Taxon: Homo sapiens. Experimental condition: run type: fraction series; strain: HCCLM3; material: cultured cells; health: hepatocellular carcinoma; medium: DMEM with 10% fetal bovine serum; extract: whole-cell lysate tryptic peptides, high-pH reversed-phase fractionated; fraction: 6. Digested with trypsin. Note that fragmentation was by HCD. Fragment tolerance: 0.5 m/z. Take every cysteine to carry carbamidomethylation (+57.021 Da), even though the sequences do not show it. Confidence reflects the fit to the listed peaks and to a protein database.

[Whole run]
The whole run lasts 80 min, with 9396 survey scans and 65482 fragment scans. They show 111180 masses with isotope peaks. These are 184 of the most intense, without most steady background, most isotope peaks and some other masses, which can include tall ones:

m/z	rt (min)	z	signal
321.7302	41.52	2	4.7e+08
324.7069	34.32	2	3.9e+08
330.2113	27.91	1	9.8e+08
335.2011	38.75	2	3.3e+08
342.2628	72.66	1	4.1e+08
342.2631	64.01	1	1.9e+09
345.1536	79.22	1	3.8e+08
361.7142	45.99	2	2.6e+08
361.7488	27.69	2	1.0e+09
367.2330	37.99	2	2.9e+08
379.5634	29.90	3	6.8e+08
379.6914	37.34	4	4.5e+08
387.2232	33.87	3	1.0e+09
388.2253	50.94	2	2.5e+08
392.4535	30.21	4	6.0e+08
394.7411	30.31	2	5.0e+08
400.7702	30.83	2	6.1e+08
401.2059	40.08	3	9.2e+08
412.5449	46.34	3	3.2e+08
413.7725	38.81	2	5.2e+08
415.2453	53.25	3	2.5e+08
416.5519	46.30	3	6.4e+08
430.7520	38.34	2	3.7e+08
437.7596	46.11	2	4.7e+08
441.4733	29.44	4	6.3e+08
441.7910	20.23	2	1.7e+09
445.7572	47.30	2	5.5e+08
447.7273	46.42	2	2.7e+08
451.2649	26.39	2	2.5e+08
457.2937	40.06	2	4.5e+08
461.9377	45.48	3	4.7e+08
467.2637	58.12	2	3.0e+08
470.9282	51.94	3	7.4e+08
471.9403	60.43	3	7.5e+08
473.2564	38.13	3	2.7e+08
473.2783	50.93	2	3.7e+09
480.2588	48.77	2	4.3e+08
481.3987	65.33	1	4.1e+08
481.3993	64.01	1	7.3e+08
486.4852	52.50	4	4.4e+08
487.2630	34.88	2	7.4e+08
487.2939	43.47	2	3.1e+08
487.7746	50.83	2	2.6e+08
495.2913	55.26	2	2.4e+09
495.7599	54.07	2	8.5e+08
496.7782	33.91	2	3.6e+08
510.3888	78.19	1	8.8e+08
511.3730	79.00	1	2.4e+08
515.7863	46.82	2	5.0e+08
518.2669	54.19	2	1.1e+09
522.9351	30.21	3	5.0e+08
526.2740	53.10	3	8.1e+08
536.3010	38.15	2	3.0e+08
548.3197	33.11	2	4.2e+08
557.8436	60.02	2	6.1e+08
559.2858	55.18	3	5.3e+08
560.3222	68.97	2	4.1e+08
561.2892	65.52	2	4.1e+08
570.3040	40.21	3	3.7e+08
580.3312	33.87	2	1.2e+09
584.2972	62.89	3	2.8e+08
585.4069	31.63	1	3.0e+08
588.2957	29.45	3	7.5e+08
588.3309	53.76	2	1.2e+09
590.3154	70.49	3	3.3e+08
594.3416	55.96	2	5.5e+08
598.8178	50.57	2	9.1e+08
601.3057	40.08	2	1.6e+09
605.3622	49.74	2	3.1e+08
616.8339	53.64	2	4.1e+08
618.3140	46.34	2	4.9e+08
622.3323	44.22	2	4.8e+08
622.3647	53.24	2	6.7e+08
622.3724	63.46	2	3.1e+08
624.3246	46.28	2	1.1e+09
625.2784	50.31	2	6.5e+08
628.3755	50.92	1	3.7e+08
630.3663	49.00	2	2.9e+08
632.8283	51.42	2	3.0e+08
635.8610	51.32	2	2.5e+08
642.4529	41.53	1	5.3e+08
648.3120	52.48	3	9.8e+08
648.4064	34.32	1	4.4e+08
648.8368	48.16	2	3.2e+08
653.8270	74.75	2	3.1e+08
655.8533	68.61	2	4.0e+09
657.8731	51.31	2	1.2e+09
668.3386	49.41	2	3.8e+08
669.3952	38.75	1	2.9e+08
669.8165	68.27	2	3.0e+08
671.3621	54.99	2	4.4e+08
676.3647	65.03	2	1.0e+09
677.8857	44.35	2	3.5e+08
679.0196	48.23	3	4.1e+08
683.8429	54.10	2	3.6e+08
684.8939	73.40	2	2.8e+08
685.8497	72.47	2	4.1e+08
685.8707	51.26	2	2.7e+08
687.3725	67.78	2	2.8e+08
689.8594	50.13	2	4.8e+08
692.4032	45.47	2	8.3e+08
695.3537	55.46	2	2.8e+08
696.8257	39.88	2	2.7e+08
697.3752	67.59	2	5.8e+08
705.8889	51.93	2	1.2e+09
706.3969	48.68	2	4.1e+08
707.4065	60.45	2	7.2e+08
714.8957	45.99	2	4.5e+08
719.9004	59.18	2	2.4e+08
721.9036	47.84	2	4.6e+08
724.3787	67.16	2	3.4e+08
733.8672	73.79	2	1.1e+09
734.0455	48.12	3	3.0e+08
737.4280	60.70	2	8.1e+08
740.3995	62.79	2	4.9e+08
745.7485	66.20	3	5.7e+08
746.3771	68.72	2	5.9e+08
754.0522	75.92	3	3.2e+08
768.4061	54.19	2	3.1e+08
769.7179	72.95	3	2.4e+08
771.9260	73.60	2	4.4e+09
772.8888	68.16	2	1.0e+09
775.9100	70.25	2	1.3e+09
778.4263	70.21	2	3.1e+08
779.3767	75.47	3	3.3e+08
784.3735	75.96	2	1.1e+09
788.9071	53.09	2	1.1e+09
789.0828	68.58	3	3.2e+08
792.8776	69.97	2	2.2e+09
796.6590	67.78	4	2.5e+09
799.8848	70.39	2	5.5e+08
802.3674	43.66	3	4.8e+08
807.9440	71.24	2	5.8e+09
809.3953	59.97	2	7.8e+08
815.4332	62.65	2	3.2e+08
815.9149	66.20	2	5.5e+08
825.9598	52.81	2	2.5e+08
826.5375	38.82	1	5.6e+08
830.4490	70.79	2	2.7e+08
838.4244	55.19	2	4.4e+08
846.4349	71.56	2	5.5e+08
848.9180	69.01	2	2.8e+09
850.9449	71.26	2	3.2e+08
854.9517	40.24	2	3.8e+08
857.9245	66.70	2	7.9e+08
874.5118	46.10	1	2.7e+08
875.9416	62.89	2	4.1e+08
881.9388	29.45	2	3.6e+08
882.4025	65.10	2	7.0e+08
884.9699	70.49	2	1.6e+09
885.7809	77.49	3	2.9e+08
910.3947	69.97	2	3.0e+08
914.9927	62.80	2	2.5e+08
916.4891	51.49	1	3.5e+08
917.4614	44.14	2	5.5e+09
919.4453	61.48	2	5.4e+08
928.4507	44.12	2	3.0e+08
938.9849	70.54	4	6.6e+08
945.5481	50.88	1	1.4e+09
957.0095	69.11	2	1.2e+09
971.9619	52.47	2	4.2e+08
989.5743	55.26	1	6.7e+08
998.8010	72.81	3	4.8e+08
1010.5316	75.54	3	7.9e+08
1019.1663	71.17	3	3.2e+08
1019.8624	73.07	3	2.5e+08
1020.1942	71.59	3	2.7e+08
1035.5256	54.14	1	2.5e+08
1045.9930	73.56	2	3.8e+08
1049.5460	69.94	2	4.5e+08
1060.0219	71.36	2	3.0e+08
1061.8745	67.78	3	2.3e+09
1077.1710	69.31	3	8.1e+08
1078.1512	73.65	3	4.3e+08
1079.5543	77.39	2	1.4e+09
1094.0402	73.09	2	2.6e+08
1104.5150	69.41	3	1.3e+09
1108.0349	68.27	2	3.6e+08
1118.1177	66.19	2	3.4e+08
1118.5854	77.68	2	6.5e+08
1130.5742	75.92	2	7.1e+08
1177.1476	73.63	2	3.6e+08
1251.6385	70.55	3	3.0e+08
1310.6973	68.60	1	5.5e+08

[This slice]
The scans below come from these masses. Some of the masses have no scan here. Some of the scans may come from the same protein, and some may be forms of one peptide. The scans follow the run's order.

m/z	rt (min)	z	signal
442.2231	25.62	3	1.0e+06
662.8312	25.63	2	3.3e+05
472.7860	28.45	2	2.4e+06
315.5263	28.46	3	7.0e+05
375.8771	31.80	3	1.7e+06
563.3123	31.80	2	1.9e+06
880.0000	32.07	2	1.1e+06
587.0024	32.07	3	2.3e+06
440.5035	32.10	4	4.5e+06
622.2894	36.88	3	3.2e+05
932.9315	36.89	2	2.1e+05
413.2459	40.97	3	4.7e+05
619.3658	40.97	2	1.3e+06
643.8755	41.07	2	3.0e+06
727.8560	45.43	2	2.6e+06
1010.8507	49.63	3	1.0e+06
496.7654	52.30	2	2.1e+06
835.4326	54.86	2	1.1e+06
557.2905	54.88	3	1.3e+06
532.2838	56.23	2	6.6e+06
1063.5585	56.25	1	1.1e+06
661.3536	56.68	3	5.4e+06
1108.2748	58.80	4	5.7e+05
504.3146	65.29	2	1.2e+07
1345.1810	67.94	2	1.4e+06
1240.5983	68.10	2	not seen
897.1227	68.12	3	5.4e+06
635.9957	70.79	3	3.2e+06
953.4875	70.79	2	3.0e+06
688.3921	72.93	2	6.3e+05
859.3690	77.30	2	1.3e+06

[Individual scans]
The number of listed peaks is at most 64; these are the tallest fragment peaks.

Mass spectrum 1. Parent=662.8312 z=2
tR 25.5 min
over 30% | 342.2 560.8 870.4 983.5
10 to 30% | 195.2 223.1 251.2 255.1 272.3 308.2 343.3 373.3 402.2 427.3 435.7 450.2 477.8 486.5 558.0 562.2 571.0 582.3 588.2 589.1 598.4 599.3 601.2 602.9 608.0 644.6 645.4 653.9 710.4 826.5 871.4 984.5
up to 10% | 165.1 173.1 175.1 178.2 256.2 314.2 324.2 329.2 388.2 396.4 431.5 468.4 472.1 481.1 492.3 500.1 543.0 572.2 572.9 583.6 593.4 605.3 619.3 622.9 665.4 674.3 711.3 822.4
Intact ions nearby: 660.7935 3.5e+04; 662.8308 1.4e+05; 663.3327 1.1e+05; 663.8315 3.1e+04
Ions assigned: 175.1 is y1 | 272.3 is y2 | 314.2 is a3 | 324.2 is b3-H2O | 342.2 is b3 | 373.3 is y3 | 427.3 is a4 | 486.5 is y4 | 492.3 is y8²⁺ | 560.8 is y9²⁺ | 653.9 is parent-H2O²⁺ | 710.4 is y6 | 711.3 is y6+i | 822.4 is b7-NH3 | 870.4 is y7 | 871.4 is y7+i | 983.5 is y8 | 984.5 is y8+i
Candidate: FGHICSHLTPR (confidence 99%)

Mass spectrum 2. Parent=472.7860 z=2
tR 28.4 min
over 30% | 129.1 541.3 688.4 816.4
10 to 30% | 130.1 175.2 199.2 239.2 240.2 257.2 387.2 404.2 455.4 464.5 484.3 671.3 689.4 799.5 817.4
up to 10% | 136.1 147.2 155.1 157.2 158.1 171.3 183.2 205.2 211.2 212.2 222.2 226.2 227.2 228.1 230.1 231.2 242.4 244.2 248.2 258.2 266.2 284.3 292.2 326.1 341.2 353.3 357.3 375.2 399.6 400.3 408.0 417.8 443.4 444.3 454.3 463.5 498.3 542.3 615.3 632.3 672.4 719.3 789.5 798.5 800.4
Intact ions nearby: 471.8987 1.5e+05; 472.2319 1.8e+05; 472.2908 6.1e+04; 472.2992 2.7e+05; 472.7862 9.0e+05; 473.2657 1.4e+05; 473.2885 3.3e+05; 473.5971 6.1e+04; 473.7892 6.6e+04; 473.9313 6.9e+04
Ions assigned: 158.1 is y1-NH3 | 175.2 is y1 | 231.2 is b4²⁺ | 239.2 is b2-H2O | 240.2 is b2-NH3 | 257.2 is b2 | 387.2 is y3 | 404.2 is b3 | 444.3 is b4-NH3 | 484.3 is y4 | 541.3 is y5 | 542.3 is y5+i | 671.3 is b6 | 688.4 is y6 | 689.4 is y6+i | 799.5 is y7-NH3 | 800.4 is y7-NH3+i | 816.4 is y7 | 817.4 is y7+i
Candidate: KQFGPLVR (confidence 99%)

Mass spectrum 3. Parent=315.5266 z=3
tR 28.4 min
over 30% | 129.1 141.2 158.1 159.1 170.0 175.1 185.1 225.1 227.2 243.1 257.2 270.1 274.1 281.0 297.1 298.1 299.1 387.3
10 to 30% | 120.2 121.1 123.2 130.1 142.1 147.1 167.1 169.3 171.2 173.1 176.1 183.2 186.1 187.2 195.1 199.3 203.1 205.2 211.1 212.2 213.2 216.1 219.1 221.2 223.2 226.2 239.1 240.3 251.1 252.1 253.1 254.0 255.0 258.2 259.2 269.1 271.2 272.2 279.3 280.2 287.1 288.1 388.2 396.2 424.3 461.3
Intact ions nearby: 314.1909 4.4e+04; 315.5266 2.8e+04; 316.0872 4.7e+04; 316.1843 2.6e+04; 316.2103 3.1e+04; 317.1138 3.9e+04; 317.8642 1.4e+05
Same neutral mass as scan 2, in a different charge state and at about the same time. Shared peaks include that scan's b2, y1 and y3.
Ions assigned: 129.1 is b2²⁺ | 175.1 is y1 | 243.1 is y4²⁺ | 257.2 is b2 | 274.1 is y2 | 387.3 is y3 | 388.2 is y3+i | 461.3 is b4
Candidate: KQFGPLVR (confidence 99%)

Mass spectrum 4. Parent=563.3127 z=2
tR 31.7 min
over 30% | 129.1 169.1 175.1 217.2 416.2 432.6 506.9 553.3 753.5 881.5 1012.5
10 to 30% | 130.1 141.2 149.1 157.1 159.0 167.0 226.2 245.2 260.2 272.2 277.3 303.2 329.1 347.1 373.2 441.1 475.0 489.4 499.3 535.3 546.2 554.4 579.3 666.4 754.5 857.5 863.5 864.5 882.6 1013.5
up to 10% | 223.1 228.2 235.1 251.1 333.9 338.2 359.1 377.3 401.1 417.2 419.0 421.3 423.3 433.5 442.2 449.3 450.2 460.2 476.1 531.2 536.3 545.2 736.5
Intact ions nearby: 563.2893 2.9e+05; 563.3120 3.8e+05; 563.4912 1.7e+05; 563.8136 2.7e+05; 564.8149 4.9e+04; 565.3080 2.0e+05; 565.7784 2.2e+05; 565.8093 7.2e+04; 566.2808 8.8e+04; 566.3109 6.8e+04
Ions assigned: 157.1 is y1-H2O | 175.1 is y1 | 217.2 is a2 | 228.2 is b2-NH3 | 245.2 is b2 | 277.3 is y4²⁺ | 303.2 is y2 | 333.9 is y5²⁺ | 373.2 is b3 | 377.3 is y6²⁺ | 416.2 is y3 | 417.2 is y3+i | 460.2 is b4 | 506.9 is y8²⁺ | 553.3 is y4 | 666.4 is y5 | 736.5 is y6-NH3 | 753.5 is y6 | 754.5 is y6+i | 863.5 is y7-H2O | 864.5 is y7-NH3 | 881.5 is y7 | 882.6 is y7+i | 1012.5 is y8 | 1013.5 is y8+i
Candidate: IMQSLHLQR (confidence 99%)

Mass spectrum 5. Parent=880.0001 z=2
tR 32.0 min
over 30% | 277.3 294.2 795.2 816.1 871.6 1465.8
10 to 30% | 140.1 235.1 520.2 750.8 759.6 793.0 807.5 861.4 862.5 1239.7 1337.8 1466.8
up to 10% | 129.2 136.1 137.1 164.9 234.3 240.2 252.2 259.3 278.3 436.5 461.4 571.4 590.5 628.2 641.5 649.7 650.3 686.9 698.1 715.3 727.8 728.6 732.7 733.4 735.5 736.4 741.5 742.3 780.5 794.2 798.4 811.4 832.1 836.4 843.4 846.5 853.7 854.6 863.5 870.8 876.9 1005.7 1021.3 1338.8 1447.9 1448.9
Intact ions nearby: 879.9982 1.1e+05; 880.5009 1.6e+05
Ions assigned: 129.2 is y1-H2O | 277.3 is b2-NH3 | 294.2 is b2 | 461.4 is y4 | 520.2 is b4 | 590.5 is y5 | 715.3 is b6-NH3 | 733.4 is y13²⁺ | 741.5 is b13-H2O²⁺ | 811.4 is y14²⁺ | 870.8 is parent-H2O²⁺ | 1239.7 is y11 | 1447.9 is y13-H2O | 1448.9 is y13-NH3 | 1465.8 is y13 | 1466.8 is y13+i
Candidate: HRPELVRPALENSLK (confidence 99%)

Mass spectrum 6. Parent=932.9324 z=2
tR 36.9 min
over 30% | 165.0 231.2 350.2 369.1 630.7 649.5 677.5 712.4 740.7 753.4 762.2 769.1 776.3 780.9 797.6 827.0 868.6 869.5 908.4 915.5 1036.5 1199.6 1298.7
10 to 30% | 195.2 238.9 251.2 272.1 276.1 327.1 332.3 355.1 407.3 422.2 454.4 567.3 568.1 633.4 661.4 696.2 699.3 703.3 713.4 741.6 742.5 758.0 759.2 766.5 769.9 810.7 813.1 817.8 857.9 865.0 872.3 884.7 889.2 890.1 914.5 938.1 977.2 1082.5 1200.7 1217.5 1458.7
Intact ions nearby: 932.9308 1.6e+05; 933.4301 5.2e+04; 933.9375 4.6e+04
Ions assigned: 195.2 is b2-H2O | 272.1 is y2 | 332.3 is b3-H2O | 350.2 is b3 | 407.3 is b4 | 567.3 is b5 | 740.7 is b13²⁺ | 797.6 is b14²⁺ | 827.0 is y14²⁺ | 908.4 is y7 | 1036.5 is y9 | 1199.6 is y10 | 1200.7 is y10+i | 1298.7 is y11 | 1458.7 is y12
Candidate: VLHGCVYGAQCFSNPR (confidence 99%)

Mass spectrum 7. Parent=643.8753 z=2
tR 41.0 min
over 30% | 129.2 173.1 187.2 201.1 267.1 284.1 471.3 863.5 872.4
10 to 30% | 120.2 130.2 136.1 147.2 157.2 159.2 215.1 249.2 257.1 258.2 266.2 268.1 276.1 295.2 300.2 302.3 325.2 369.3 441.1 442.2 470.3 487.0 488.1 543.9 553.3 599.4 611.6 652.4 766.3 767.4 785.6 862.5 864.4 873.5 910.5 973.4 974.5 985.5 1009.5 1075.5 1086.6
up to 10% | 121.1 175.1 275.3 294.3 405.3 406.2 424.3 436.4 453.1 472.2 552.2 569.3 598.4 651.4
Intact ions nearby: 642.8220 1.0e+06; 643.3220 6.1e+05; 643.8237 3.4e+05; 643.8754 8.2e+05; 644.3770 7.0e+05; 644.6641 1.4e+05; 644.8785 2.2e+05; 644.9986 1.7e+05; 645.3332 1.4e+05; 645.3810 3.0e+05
Ions assigned: 129.2 is y1-H2O | 147.2 is y1 | 159.2 is immonium W | 173.1 is a2 | 201.1 is b2 | 257.1 is y2-H2O | 258.2 is y2-NH3 | 275.3 is y2 | 284.1 is b3-H2O | 300.2 is y5²⁺ | 302.3 is b3 | 471.3 is y4 | 472.2 is y4+i | 543.9 is y9²⁺ | 599.4 is y5 | 785.6 is y6 | 872.4 is y7 | 873.5 is y7+i | 985.5 is y8 | 1086.6 is y9
Candidate: TVTLSWKPVQK (confidence 99%)

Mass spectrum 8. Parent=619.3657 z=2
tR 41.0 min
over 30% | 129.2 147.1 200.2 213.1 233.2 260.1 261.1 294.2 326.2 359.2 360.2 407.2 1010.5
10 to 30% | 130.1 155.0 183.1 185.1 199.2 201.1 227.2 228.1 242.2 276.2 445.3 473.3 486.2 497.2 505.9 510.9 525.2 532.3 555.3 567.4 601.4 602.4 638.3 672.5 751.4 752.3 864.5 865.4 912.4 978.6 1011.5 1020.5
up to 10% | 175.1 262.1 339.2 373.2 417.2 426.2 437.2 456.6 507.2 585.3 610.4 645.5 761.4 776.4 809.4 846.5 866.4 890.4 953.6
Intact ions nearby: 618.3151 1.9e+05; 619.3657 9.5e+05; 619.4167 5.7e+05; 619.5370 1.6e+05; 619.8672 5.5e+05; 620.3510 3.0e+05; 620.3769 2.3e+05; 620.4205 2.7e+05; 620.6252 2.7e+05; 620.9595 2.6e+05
Ions assigned: 147.1 is y1 | 200.2 is a2 | 228.1 is b2 | 242.2 is y2-H2O | 260.1 is y2 | 373.2 is y3 | 505.9 is y10²⁺ | 567.4 is y5-H2O | 585.3 is y5 | 610.4 is parent-H2O²⁺ | 672.5 is y6 | 809.4 is y7 | 953.6 is y9 | 978.6 is b10 | 1010.5 is y10 | 1011.5 is y10+i
Candidate: NIGGSHSVLLLK (confidence 99%)

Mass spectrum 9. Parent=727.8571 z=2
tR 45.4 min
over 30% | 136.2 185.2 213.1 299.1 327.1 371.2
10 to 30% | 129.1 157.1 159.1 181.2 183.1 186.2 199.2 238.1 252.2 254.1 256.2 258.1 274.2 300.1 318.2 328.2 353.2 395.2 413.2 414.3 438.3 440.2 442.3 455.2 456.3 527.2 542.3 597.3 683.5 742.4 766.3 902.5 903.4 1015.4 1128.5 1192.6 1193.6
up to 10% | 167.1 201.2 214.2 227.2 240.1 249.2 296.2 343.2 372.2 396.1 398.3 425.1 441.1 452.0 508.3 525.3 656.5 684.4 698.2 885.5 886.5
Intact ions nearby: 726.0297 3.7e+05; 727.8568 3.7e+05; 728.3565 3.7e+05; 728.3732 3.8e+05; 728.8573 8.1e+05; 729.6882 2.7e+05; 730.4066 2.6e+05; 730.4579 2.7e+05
Ions assigned: 129.1 is y1-H2O | 299.1 is a2 | 318.2 is y3 | 327.1 is b2 | 440.2 is b3 | 452.0 is y8²⁺ | 455.2 is y4 | 508.3 is y9²⁺ | 542.3 is y5 | 742.4 is y7 | 902.5 is y8 | 903.4 is y8+i | 1015.4 is y9 | 1128.5 is y10
Candidate: YYLICSLSHNGK (confidence 99%)

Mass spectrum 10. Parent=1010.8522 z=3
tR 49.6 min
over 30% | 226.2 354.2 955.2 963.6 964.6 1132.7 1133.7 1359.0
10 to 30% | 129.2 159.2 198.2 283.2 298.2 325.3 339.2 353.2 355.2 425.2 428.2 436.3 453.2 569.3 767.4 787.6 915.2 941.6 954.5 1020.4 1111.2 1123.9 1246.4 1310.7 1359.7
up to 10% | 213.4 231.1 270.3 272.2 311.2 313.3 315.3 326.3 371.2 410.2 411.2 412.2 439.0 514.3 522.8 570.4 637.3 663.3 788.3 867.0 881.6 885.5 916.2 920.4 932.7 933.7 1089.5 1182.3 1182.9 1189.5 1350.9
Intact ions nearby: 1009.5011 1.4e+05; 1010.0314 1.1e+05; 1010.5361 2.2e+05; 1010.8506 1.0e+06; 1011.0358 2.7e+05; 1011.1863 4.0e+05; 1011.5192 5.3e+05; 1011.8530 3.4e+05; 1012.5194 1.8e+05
Ions assigned: 159.2 is immonium W | 272.2 is y2 | 298.2 is b2-NH3 | 315.3 is b2 | 410.2 is y3-H2O | 411.2 is y3-NH3 | 412.2 is b3 | 428.2 is y3 | 569.3 is a5 | 767.4 is b7 | 787.6 is y14²⁺ | 915.2 is y17²⁺ | 954.5 is y18-H2O²⁺ | 963.6 is y18²⁺ | 1020.4 is y19²⁺ | 1132.7 is y21²⁺ | 1182.3 is y22²⁺ | 1189.5 is b23²⁺ | 1246.4 is y24²⁺ | 1359.0 is y26²⁺
Candidate: KWPQGAVPQLPPSAPATSEMTTTPERPR (confidence 90%)

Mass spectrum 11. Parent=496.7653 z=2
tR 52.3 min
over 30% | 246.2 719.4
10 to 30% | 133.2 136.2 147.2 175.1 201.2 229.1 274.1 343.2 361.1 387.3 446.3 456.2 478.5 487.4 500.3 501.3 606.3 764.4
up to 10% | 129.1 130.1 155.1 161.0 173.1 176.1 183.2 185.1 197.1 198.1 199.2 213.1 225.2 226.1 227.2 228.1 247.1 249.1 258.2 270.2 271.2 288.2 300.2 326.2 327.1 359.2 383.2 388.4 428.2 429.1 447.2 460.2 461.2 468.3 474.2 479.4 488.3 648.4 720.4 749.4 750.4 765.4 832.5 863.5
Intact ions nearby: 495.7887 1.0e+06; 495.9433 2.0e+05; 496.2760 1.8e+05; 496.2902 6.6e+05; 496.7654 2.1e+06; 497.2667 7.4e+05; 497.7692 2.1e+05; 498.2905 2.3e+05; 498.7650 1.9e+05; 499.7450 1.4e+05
Ions assigned: 129.1 is y1-H2O | 133.2 is a1 | 147.2 is y1 | 228.1 is y2-H2O | 229.1 is y2-NH3 | 246.2 is y2 | 274.1 is b2 | 387.3 is b3 | 428.2 is y4-H2O | 446.3 is y4 | 447.2 is y4+i | 606.3 is y5 | 719.4 is y6 | 720.4 is y6+i | 832.5 is y7
Candidate: CLLCSLVK (confidence 99%)

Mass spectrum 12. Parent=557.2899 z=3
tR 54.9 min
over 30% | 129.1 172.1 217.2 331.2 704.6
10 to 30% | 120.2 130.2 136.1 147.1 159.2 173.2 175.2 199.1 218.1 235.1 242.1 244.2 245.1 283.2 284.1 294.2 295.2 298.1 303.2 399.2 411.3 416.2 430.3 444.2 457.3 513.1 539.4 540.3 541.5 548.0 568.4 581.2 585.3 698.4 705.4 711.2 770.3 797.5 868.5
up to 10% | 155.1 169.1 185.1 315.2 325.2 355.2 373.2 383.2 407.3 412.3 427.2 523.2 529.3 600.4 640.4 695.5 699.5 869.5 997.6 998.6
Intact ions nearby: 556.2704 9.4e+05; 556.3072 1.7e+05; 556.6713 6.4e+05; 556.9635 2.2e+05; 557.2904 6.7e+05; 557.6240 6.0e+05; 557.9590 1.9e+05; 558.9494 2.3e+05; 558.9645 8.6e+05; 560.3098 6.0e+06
Ions assigned: 120.2 is immonium F | 129.1 is y1-H2O | 136.1 is immonium Y | 147.1 is y1 | 217.2 is a2 | 245.1 is b2 | 294.2 is y2 | 355.2 is b3-H2O | 373.2 is b3 | 399.2 is y6²⁺ | 430.3 is b4 | 457.3 is y3 | 585.3 is y4 | 640.4 is y11-H2O²⁺ | 698.4 is y5 | 699.5 is y5+i | 704.6 is y12-H2O²⁺ | 797.5 is y6 | 868.5 is y7 | 869.5 is y7+i | 997.6 is y8
Candidate: MIQGDKEAVLQYFK (confidence 99%)

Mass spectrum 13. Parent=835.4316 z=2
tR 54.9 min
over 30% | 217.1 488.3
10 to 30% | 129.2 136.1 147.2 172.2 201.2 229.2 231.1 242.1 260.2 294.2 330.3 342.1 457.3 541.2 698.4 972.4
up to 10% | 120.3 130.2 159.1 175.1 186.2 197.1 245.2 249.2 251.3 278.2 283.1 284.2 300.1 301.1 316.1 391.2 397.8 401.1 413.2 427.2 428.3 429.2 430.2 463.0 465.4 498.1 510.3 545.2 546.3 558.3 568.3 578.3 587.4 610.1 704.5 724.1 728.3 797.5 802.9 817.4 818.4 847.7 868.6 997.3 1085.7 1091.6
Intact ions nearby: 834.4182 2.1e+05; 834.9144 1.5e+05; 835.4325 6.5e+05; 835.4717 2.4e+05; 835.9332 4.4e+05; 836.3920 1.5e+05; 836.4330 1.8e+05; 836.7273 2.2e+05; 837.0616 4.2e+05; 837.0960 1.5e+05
The same neutral mass as scan 12, at another charge and at about the same time. Recurring here: scan 12's b2, b4, y1, y2, y3, y5, y6 and y7.
Ions assigned: 120.3 is immonium F | 129.2 is y1-H2O | 136.1 is immonium Y | 147.2 is y1 | 217.1 is a2 | 245.2 is b2 | 294.2 is y2 | 413.2 is b4-NH3 | 430.2 is b4 | 457.3 is y3 | 545.2 is b5 | 568.3 is y4-NH3 | 698.4 is y5 | 797.5 is y6 | 868.6 is y7 | 972.4 is b9 | 1085.7 is b10
Candidate: MIQGDKEAVLQYFK (confidence 99%)

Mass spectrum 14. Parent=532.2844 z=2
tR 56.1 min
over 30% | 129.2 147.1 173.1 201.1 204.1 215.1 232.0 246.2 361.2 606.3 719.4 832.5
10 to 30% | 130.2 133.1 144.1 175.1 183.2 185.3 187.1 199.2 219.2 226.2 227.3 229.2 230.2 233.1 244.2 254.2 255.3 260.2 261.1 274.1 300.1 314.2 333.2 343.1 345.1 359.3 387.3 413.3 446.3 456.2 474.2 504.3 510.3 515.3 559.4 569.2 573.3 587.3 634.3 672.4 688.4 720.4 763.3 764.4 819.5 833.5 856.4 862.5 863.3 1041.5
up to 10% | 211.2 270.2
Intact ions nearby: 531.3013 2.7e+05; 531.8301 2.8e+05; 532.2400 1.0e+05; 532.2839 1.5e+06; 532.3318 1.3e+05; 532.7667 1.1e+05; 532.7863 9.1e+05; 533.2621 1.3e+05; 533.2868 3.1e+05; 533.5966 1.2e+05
Relative to scan 11, the neutral mass is about 71.04 Da heavier. The peaks in common include scan 11's y1, y2, y4, y5, y6 and y7. Shifted by that mass: that scan's b2 to 345.1 (b3 here).
Ions assigned: 129.2 is y1-H2O | 147.1 is y1 | 204.1 is a2 | 232.0 is b2 | 246.2 is y2 | 345.1 is b3 | 359.3 is y3 | 446.3 is y4 | 606.3 is y5 | 719.4 is y6 | 720.4 is y6+i | 832.5 is y7 | 833.5 is y7+i
Candidate: ACLLCSLVK (confidence 99%)

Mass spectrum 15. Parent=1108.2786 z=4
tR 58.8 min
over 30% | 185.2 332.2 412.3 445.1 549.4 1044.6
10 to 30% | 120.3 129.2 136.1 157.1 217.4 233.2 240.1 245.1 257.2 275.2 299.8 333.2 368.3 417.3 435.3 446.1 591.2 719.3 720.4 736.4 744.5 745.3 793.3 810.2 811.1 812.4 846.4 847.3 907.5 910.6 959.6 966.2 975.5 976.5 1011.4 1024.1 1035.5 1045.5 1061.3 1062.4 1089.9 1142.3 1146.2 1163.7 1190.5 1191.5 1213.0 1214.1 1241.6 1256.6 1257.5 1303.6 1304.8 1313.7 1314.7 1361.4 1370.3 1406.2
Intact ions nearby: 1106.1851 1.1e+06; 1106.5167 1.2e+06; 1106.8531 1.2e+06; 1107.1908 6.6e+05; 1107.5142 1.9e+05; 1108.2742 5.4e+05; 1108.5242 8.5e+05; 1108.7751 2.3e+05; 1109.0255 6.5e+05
Ions assigned: 120.3 is immonium F | 129.2 is y1-H2O | 136.1 is immonium Y | 157.1 is a2 | 185.2 is b2 | 257.2 is y2-H2O | 275.2 is y2 | 332.2 is b3 | 412.3 is y3 | 417.3 is a4 | 445.1 is b4 | 446.1 is b4+i | 549.4 is y4 | 744.5 is b7 | 907.5 is b8 | 910.6 is y14²⁺ | 975.5 is y24³⁺ | 1024.1 is y16²⁺ | 1035.5 is b9 | 1044.6 is y8-NH3 | 1045.5 is y8-NH3+i | 1089.9 is y27³⁺ or y17²⁺ | 1163.7 is b10 | 1190.5 is y9 | 1213.0 is y19²⁺ | 1241.6 is b22²⁺ | 1256.6 is y20²⁺ | 1303.6 is y10 | 1304.8 is y21-H2O²⁺ | 1313.7 is y21²⁺ | 1370.3 is y22²⁺ or b24²⁺
Candidate: SPFIPSDYQQQQSLALNSSCMVQEHLHLEQQQQHHQK with an M+1 precursor (confidence 95%)

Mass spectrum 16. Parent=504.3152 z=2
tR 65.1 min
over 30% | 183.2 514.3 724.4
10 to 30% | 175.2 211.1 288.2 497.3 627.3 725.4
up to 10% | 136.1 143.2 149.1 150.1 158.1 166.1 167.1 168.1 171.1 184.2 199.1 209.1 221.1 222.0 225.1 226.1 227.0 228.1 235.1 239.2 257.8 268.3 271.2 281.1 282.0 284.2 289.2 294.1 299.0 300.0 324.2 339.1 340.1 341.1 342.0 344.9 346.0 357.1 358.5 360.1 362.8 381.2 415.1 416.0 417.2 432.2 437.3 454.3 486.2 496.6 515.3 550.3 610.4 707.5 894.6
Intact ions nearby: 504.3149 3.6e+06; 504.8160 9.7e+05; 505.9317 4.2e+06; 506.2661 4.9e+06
Ions assigned: 171.1 is b2 | 175.2 is y1 | 257.8 is y4²⁺ | 271.2 is y2-NH3 | 288.2 is y2 | 362.8 is y6²⁺ | 381.2 is b4 | 497.3 is y4-NH3 | 514.3 is y4 | 515.3 is y4+i | 627.3 is y5 | 707.5 is y6-NH3 | 724.4 is y6 | 725.4 is y6+i | 894.6 is y8
Candidate: LGIPLPELR (confidence 99%)

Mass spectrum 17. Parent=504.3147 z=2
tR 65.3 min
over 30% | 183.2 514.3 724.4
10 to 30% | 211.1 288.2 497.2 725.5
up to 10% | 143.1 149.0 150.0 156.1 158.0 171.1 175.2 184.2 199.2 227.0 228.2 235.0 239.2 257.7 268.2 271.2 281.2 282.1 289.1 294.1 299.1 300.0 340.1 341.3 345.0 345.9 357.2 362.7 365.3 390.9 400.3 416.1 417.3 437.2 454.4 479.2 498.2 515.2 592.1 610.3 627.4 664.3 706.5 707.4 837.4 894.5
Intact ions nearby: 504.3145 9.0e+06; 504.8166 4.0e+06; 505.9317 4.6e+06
Same precursor as scan 16 and at about the same time. Recurring here: scan 16's y1, y2, y4, y4²⁺, y5, y6, y6²⁺ and y8.
Ions assigned: 171.1 is b2 | 175.2 is y1 | 257.7 is y4²⁺ | 271.2 is y2-NH3 | 288.2 is y2 | 362.7 is y6²⁺ | 417.3 is y3 | 497.2 is y4-NH3 | 498.2 is y4-NH3+i | 514.3 is y4 | 515.2 is y4+i | 627.4 is y5 | 707.4 is y6-NH3 | 724.4 is y6 | 725.5 is y6+i | 894.5 is y8
Candidate: LGIPLPELR (confidence 99%)

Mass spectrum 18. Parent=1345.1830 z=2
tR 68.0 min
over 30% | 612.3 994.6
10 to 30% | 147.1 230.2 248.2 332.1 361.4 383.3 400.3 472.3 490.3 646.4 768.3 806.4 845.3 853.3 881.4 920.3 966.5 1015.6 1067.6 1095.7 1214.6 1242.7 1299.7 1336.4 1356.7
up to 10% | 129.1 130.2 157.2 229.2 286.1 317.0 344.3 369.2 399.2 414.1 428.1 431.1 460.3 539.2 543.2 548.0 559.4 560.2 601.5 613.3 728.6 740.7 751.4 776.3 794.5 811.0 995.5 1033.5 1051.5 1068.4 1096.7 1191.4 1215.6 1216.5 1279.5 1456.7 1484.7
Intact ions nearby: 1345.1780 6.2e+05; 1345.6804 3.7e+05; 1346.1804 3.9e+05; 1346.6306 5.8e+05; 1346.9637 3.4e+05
Ions assigned: 129.1 is y1-H2O | 147.1 is y1 | 230.2 is y2-H2O | 248.2 is y2 | 344.3 is y3-NH3 | 361.4 is y3 | 383.3 is b3-NH3 | 400.3 is b3 | 472.3 is y4-H2O | 490.3 is y4 | 612.3 is b5 | 613.3 is b5+i | 646.4 is y6 | 751.4 is b7-NH3 | 768.3 is b7 | 806.4 is y7 | 881.4 is b8 | 966.5 is a9 | 994.6 is b9 | 995.5 is b9+i | 1015.6 is y9-H2O | 1033.5 is y9 | 1067.6 is a10 | 1095.7 is b10 | 1096.7 is b10+i | 1214.6 is a11 | 1242.7 is b11 | 1299.7 is b12 | 1336.4 is parent-H2O²⁺ | 1356.7 is b13 | 1456.7 is a14 | 1484.7 is b14
Candidate: NERPDGVLLTFGGQTALNCGVELTK (confidence 99%)

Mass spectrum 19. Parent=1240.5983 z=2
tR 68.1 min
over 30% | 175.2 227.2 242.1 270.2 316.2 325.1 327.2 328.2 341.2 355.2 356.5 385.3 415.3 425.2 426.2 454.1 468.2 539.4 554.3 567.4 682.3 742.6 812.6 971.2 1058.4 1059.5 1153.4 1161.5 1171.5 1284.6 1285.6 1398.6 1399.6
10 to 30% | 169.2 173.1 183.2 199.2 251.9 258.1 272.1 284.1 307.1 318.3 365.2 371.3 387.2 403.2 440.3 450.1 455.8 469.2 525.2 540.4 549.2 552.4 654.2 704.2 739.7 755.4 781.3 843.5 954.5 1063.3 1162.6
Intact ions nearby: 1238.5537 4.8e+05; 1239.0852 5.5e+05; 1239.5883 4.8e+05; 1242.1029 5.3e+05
Ions assigned: 169.2 is a2 | 175.2 is y1 | 284.1 is b3 | 341.2 is b4 | 425.2 is y3 | 454.1 is b5 | 539.4 is a6 | 549.2 is b6-H2O | 554.3 is y4 | 567.4 is b6 | 1058.4 is y8 | 1059.5 is y8+i | 1171.5 is y9 | 1284.6 is y10 | 1285.6 is y10+i | 1398.6 is y11
Candidate: VPSGLIVDYHNLLSQCEESYR with an M+1 precursor (confidence 98%)

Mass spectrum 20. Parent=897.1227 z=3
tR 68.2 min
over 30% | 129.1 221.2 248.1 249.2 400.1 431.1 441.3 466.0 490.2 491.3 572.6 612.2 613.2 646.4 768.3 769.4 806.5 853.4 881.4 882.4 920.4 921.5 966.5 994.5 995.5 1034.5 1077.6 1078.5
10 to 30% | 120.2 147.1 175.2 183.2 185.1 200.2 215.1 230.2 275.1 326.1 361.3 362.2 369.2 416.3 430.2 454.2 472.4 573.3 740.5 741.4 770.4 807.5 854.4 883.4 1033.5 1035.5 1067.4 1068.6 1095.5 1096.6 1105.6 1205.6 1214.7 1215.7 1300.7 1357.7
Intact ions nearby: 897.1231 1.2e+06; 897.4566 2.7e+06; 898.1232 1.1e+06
Same neutral mass as scan 18, in a different charge state and at about the same time. Recurring here: scan 18's b10, y1, y2, y3, y4, y6, y7 and y9.
Ions assigned: 120.2 is immonium F | 129.1 is y1-H2O | 147.1 is y1 | 248.1 is y2 | 361.3 is y3 | 400.1 is b3 | 441.3 is b8²⁺ | 490.2 is y4 | 612.2 is b5 | 646.4 is y6 | 768.3 is b7 | 769.4 is b7+i | 806.5 is y7 | 807.5 is y7+i | 881.4 is b8 | 920.4 is y8 | 994.5 is b9 | 995.5 is b9+i | 1033.5 is y9 | 1095.5 is b10 | 1096.6 is b10+i | 1205.6 is y11 | 1214.7 is y23-H2O²⁺ or a11
Candidate: NERPDGVLLTFGGQTALNCGVELTK (confidence 99%)

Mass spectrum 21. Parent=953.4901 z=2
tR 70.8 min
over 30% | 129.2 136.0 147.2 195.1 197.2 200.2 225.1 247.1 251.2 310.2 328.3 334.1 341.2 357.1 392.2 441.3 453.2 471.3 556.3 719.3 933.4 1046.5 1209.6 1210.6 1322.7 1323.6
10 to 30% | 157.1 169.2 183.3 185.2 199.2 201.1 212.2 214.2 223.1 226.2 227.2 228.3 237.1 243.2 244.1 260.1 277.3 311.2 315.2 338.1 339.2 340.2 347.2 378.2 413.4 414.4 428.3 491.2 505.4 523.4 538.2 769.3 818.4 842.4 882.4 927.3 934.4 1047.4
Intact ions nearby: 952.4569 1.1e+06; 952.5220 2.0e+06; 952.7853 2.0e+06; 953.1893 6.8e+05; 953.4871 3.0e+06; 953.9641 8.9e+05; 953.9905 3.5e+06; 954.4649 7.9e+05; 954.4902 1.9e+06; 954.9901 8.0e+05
Ions assigned: 136.0 is immonium Y | 200.2 is b2 | 247.1 is y2 | 310.2 is b3-H2O | 328.3 is b3 | 334.1 is y3 | 441.3 is b4 | 471.3 is y4 | 538.2 is b5-H2O | 556.3 is b5 | 719.3 is b6 | 818.4 is b7 | 842.4 is y7-H2O | 933.4 is b8 | 934.4 is b8+i | 1046.5 is b9 | 1047.4 is b9+i | 1209.6 is b10 | 1210.6 is b10+i | 1322.7 is b11 | 1323.6 is b11+i
Candidate: KAQLDYVDLYLIHSPM (confidence 99%)

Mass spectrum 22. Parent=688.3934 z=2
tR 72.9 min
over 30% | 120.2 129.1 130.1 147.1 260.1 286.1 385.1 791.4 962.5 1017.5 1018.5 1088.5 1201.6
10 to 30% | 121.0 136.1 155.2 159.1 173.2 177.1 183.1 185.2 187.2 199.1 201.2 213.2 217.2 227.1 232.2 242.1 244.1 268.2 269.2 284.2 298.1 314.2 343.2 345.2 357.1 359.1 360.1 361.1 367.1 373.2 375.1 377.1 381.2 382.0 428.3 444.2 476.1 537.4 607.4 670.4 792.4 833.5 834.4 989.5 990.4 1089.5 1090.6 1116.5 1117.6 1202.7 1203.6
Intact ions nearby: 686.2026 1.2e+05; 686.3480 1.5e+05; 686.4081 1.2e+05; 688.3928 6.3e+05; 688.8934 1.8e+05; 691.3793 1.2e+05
Ions assigned: 129.1 is y1-H2O | 147.1 is y1 | 173.2 is b2 | 242.1 is y2-H2O | 260.1 is y2 | 286.1 is b3 | 359.1 is y3 | 607.4 is y5 | 833.5 is y7 | 962.5 is y8 | 989.5 is a9 | 1017.5 is b9 | 1018.5 is b9+i | 1090.6 is y9 | 1116.5 is b10 | 1117.6 is b10+i | 1203.6 is y10
Candidate: ATLQEILPEVLK plus a sodium ion in place of a proton (+21.982 Da), site not determined (confidence 90%)

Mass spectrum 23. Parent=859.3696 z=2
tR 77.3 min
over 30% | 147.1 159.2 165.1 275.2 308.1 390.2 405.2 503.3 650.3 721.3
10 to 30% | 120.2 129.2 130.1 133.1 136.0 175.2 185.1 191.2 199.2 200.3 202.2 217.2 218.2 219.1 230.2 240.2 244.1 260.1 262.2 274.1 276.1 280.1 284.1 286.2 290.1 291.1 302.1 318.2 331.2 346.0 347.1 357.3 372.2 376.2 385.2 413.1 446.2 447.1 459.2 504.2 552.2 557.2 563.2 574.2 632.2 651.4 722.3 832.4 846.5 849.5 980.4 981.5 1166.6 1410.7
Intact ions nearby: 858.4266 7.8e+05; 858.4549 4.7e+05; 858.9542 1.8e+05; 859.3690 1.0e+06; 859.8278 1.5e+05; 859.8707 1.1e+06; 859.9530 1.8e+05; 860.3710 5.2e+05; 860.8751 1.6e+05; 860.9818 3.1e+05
Ions assigned: 147.1 is y1 | 159.2 is immonium W | 218.2 is y2 | 275.2 is y3 | 280.1 is a2 | 290.1 is b2-H2O | 308.1 is b2 | 372.2 is y4-H2O | 390.2 is y4 | 503.3 is y5 | 504.2 is y5+i | 552.2 is b4 | 650.3 is y6 | 651.4 is y6+i | 721.3 is y7 | 722.3 is y7+i | 832.4 is y8-NH3 | 849.5 is y8 | 980.4 is y9 | 1166.6 is y10 | 1410.7 is y12
Candidate: FCEDWMQAFLN[+0.9840]GAK (confidence 98%)

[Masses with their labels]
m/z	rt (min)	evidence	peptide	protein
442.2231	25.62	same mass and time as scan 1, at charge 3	FGHICSHLTPR	MYBBP1A
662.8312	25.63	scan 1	FGHICSHLTPR	MYBBP1A
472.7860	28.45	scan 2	KQFGPLVR	ATP6V1C1
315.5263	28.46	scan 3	KQFGPLVR	ATP6V1C1
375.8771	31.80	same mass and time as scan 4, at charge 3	IMQSLHLQR	ARHGAP12
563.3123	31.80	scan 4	IMQSLHLQR	ARHGAP12
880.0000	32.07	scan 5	HRPELVRPALENSLK	AKR1C3
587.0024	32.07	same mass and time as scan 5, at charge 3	HRPELVRPALENSLK	AKR1C3
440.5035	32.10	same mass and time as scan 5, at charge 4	HRPELVRPALENSLK	AKR1C3
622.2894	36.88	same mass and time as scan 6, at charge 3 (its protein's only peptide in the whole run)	VLHGCVYGAQCFSNPR	RALGAPA1 (rests on one peptide)
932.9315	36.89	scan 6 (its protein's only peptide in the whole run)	VLHGCVYGAQCFSNPR	RALGAPA1 (rests on one peptide)
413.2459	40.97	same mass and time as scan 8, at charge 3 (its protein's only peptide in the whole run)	NIGGSHSVLLLK	FRRS1 (rests on one peptide)
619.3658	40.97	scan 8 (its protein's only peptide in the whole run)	NIGGSHSVLLLK	FRRS1 (rests on one peptide)
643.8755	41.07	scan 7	TVTLSWKPVQK	API5
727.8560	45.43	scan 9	YYLICSLSHNGK	PIK3C2A
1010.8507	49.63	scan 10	KWPQGAVPQLPPSAPATSEMTTTPERPR	CAD
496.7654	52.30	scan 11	CLLCSLVK	SUPT4H1
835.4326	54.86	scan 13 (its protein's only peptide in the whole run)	MIQGDKEAVLQYFK	TRIM59 (or a close relative) (rests on one peptide)
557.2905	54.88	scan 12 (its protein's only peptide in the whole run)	MIQGDKEAVLQYFK	TRIM59 (or a close relative) (rests on one peptide)
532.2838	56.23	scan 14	ACLLCSLVK	SUPT4H1
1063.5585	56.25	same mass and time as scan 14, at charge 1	ACLLCSLVK	SUPT4H1
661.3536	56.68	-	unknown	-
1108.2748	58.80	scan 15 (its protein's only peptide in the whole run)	SPFIPSDYQQQQSLALNSSCMVQEHLHLEQQQQHHQK with an M+1 precursor	AHR (rests on one peptide)
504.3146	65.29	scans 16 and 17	LGIPLPELR	CAD
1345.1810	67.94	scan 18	NERPDGVLLTFGGQTALNCGVELTK	CAD
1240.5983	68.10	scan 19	VPSGLIVDYHNLLSQCEESYR with an M+1 precursor	SHCBP1
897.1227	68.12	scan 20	NERPDGVLLTFGGQTALNCGVELTK	CAD
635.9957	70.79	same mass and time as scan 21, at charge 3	KAQLDYVDLYLIHSPM	AKR1C3
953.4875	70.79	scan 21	KAQLDYVDLYLIHSPM	AKR1C3
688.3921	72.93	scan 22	ATLQEILPEVLK and a sodium ion in place of a proton (+21.982 Da), position not fixed by the fragments	MYBBP1A
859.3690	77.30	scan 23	FCEDWMQAFLN[+0.9840]GAK	C17orf75

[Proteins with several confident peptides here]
- Scans 1 and 22: 2 peptides of Myb-binding protein 1A (MYBBP1A, Q9BQG0). These scans cover residues 191-202 and 674-684 of its 1328 residues.
- Scans 5 and 21: 2 peptides of Aldo-keto reductase family 1 member C3 (AKR1C3, P42330). These scans cover residues 90-120 of its 323 residues.
- Scans 10, 16, 17, 18 and 20: 3 peptides of Multifunctional protein CAD (CAD, P27708). These scans cover residues 466-490, 711-719 and 1811-1838 of its 2225 residues.
- Scans 11 and 14: 2 peptides of Transcription elongation factor SPT4 (SUPT4H1, P63272). These scans cover residues 15-23 of its 117 residues.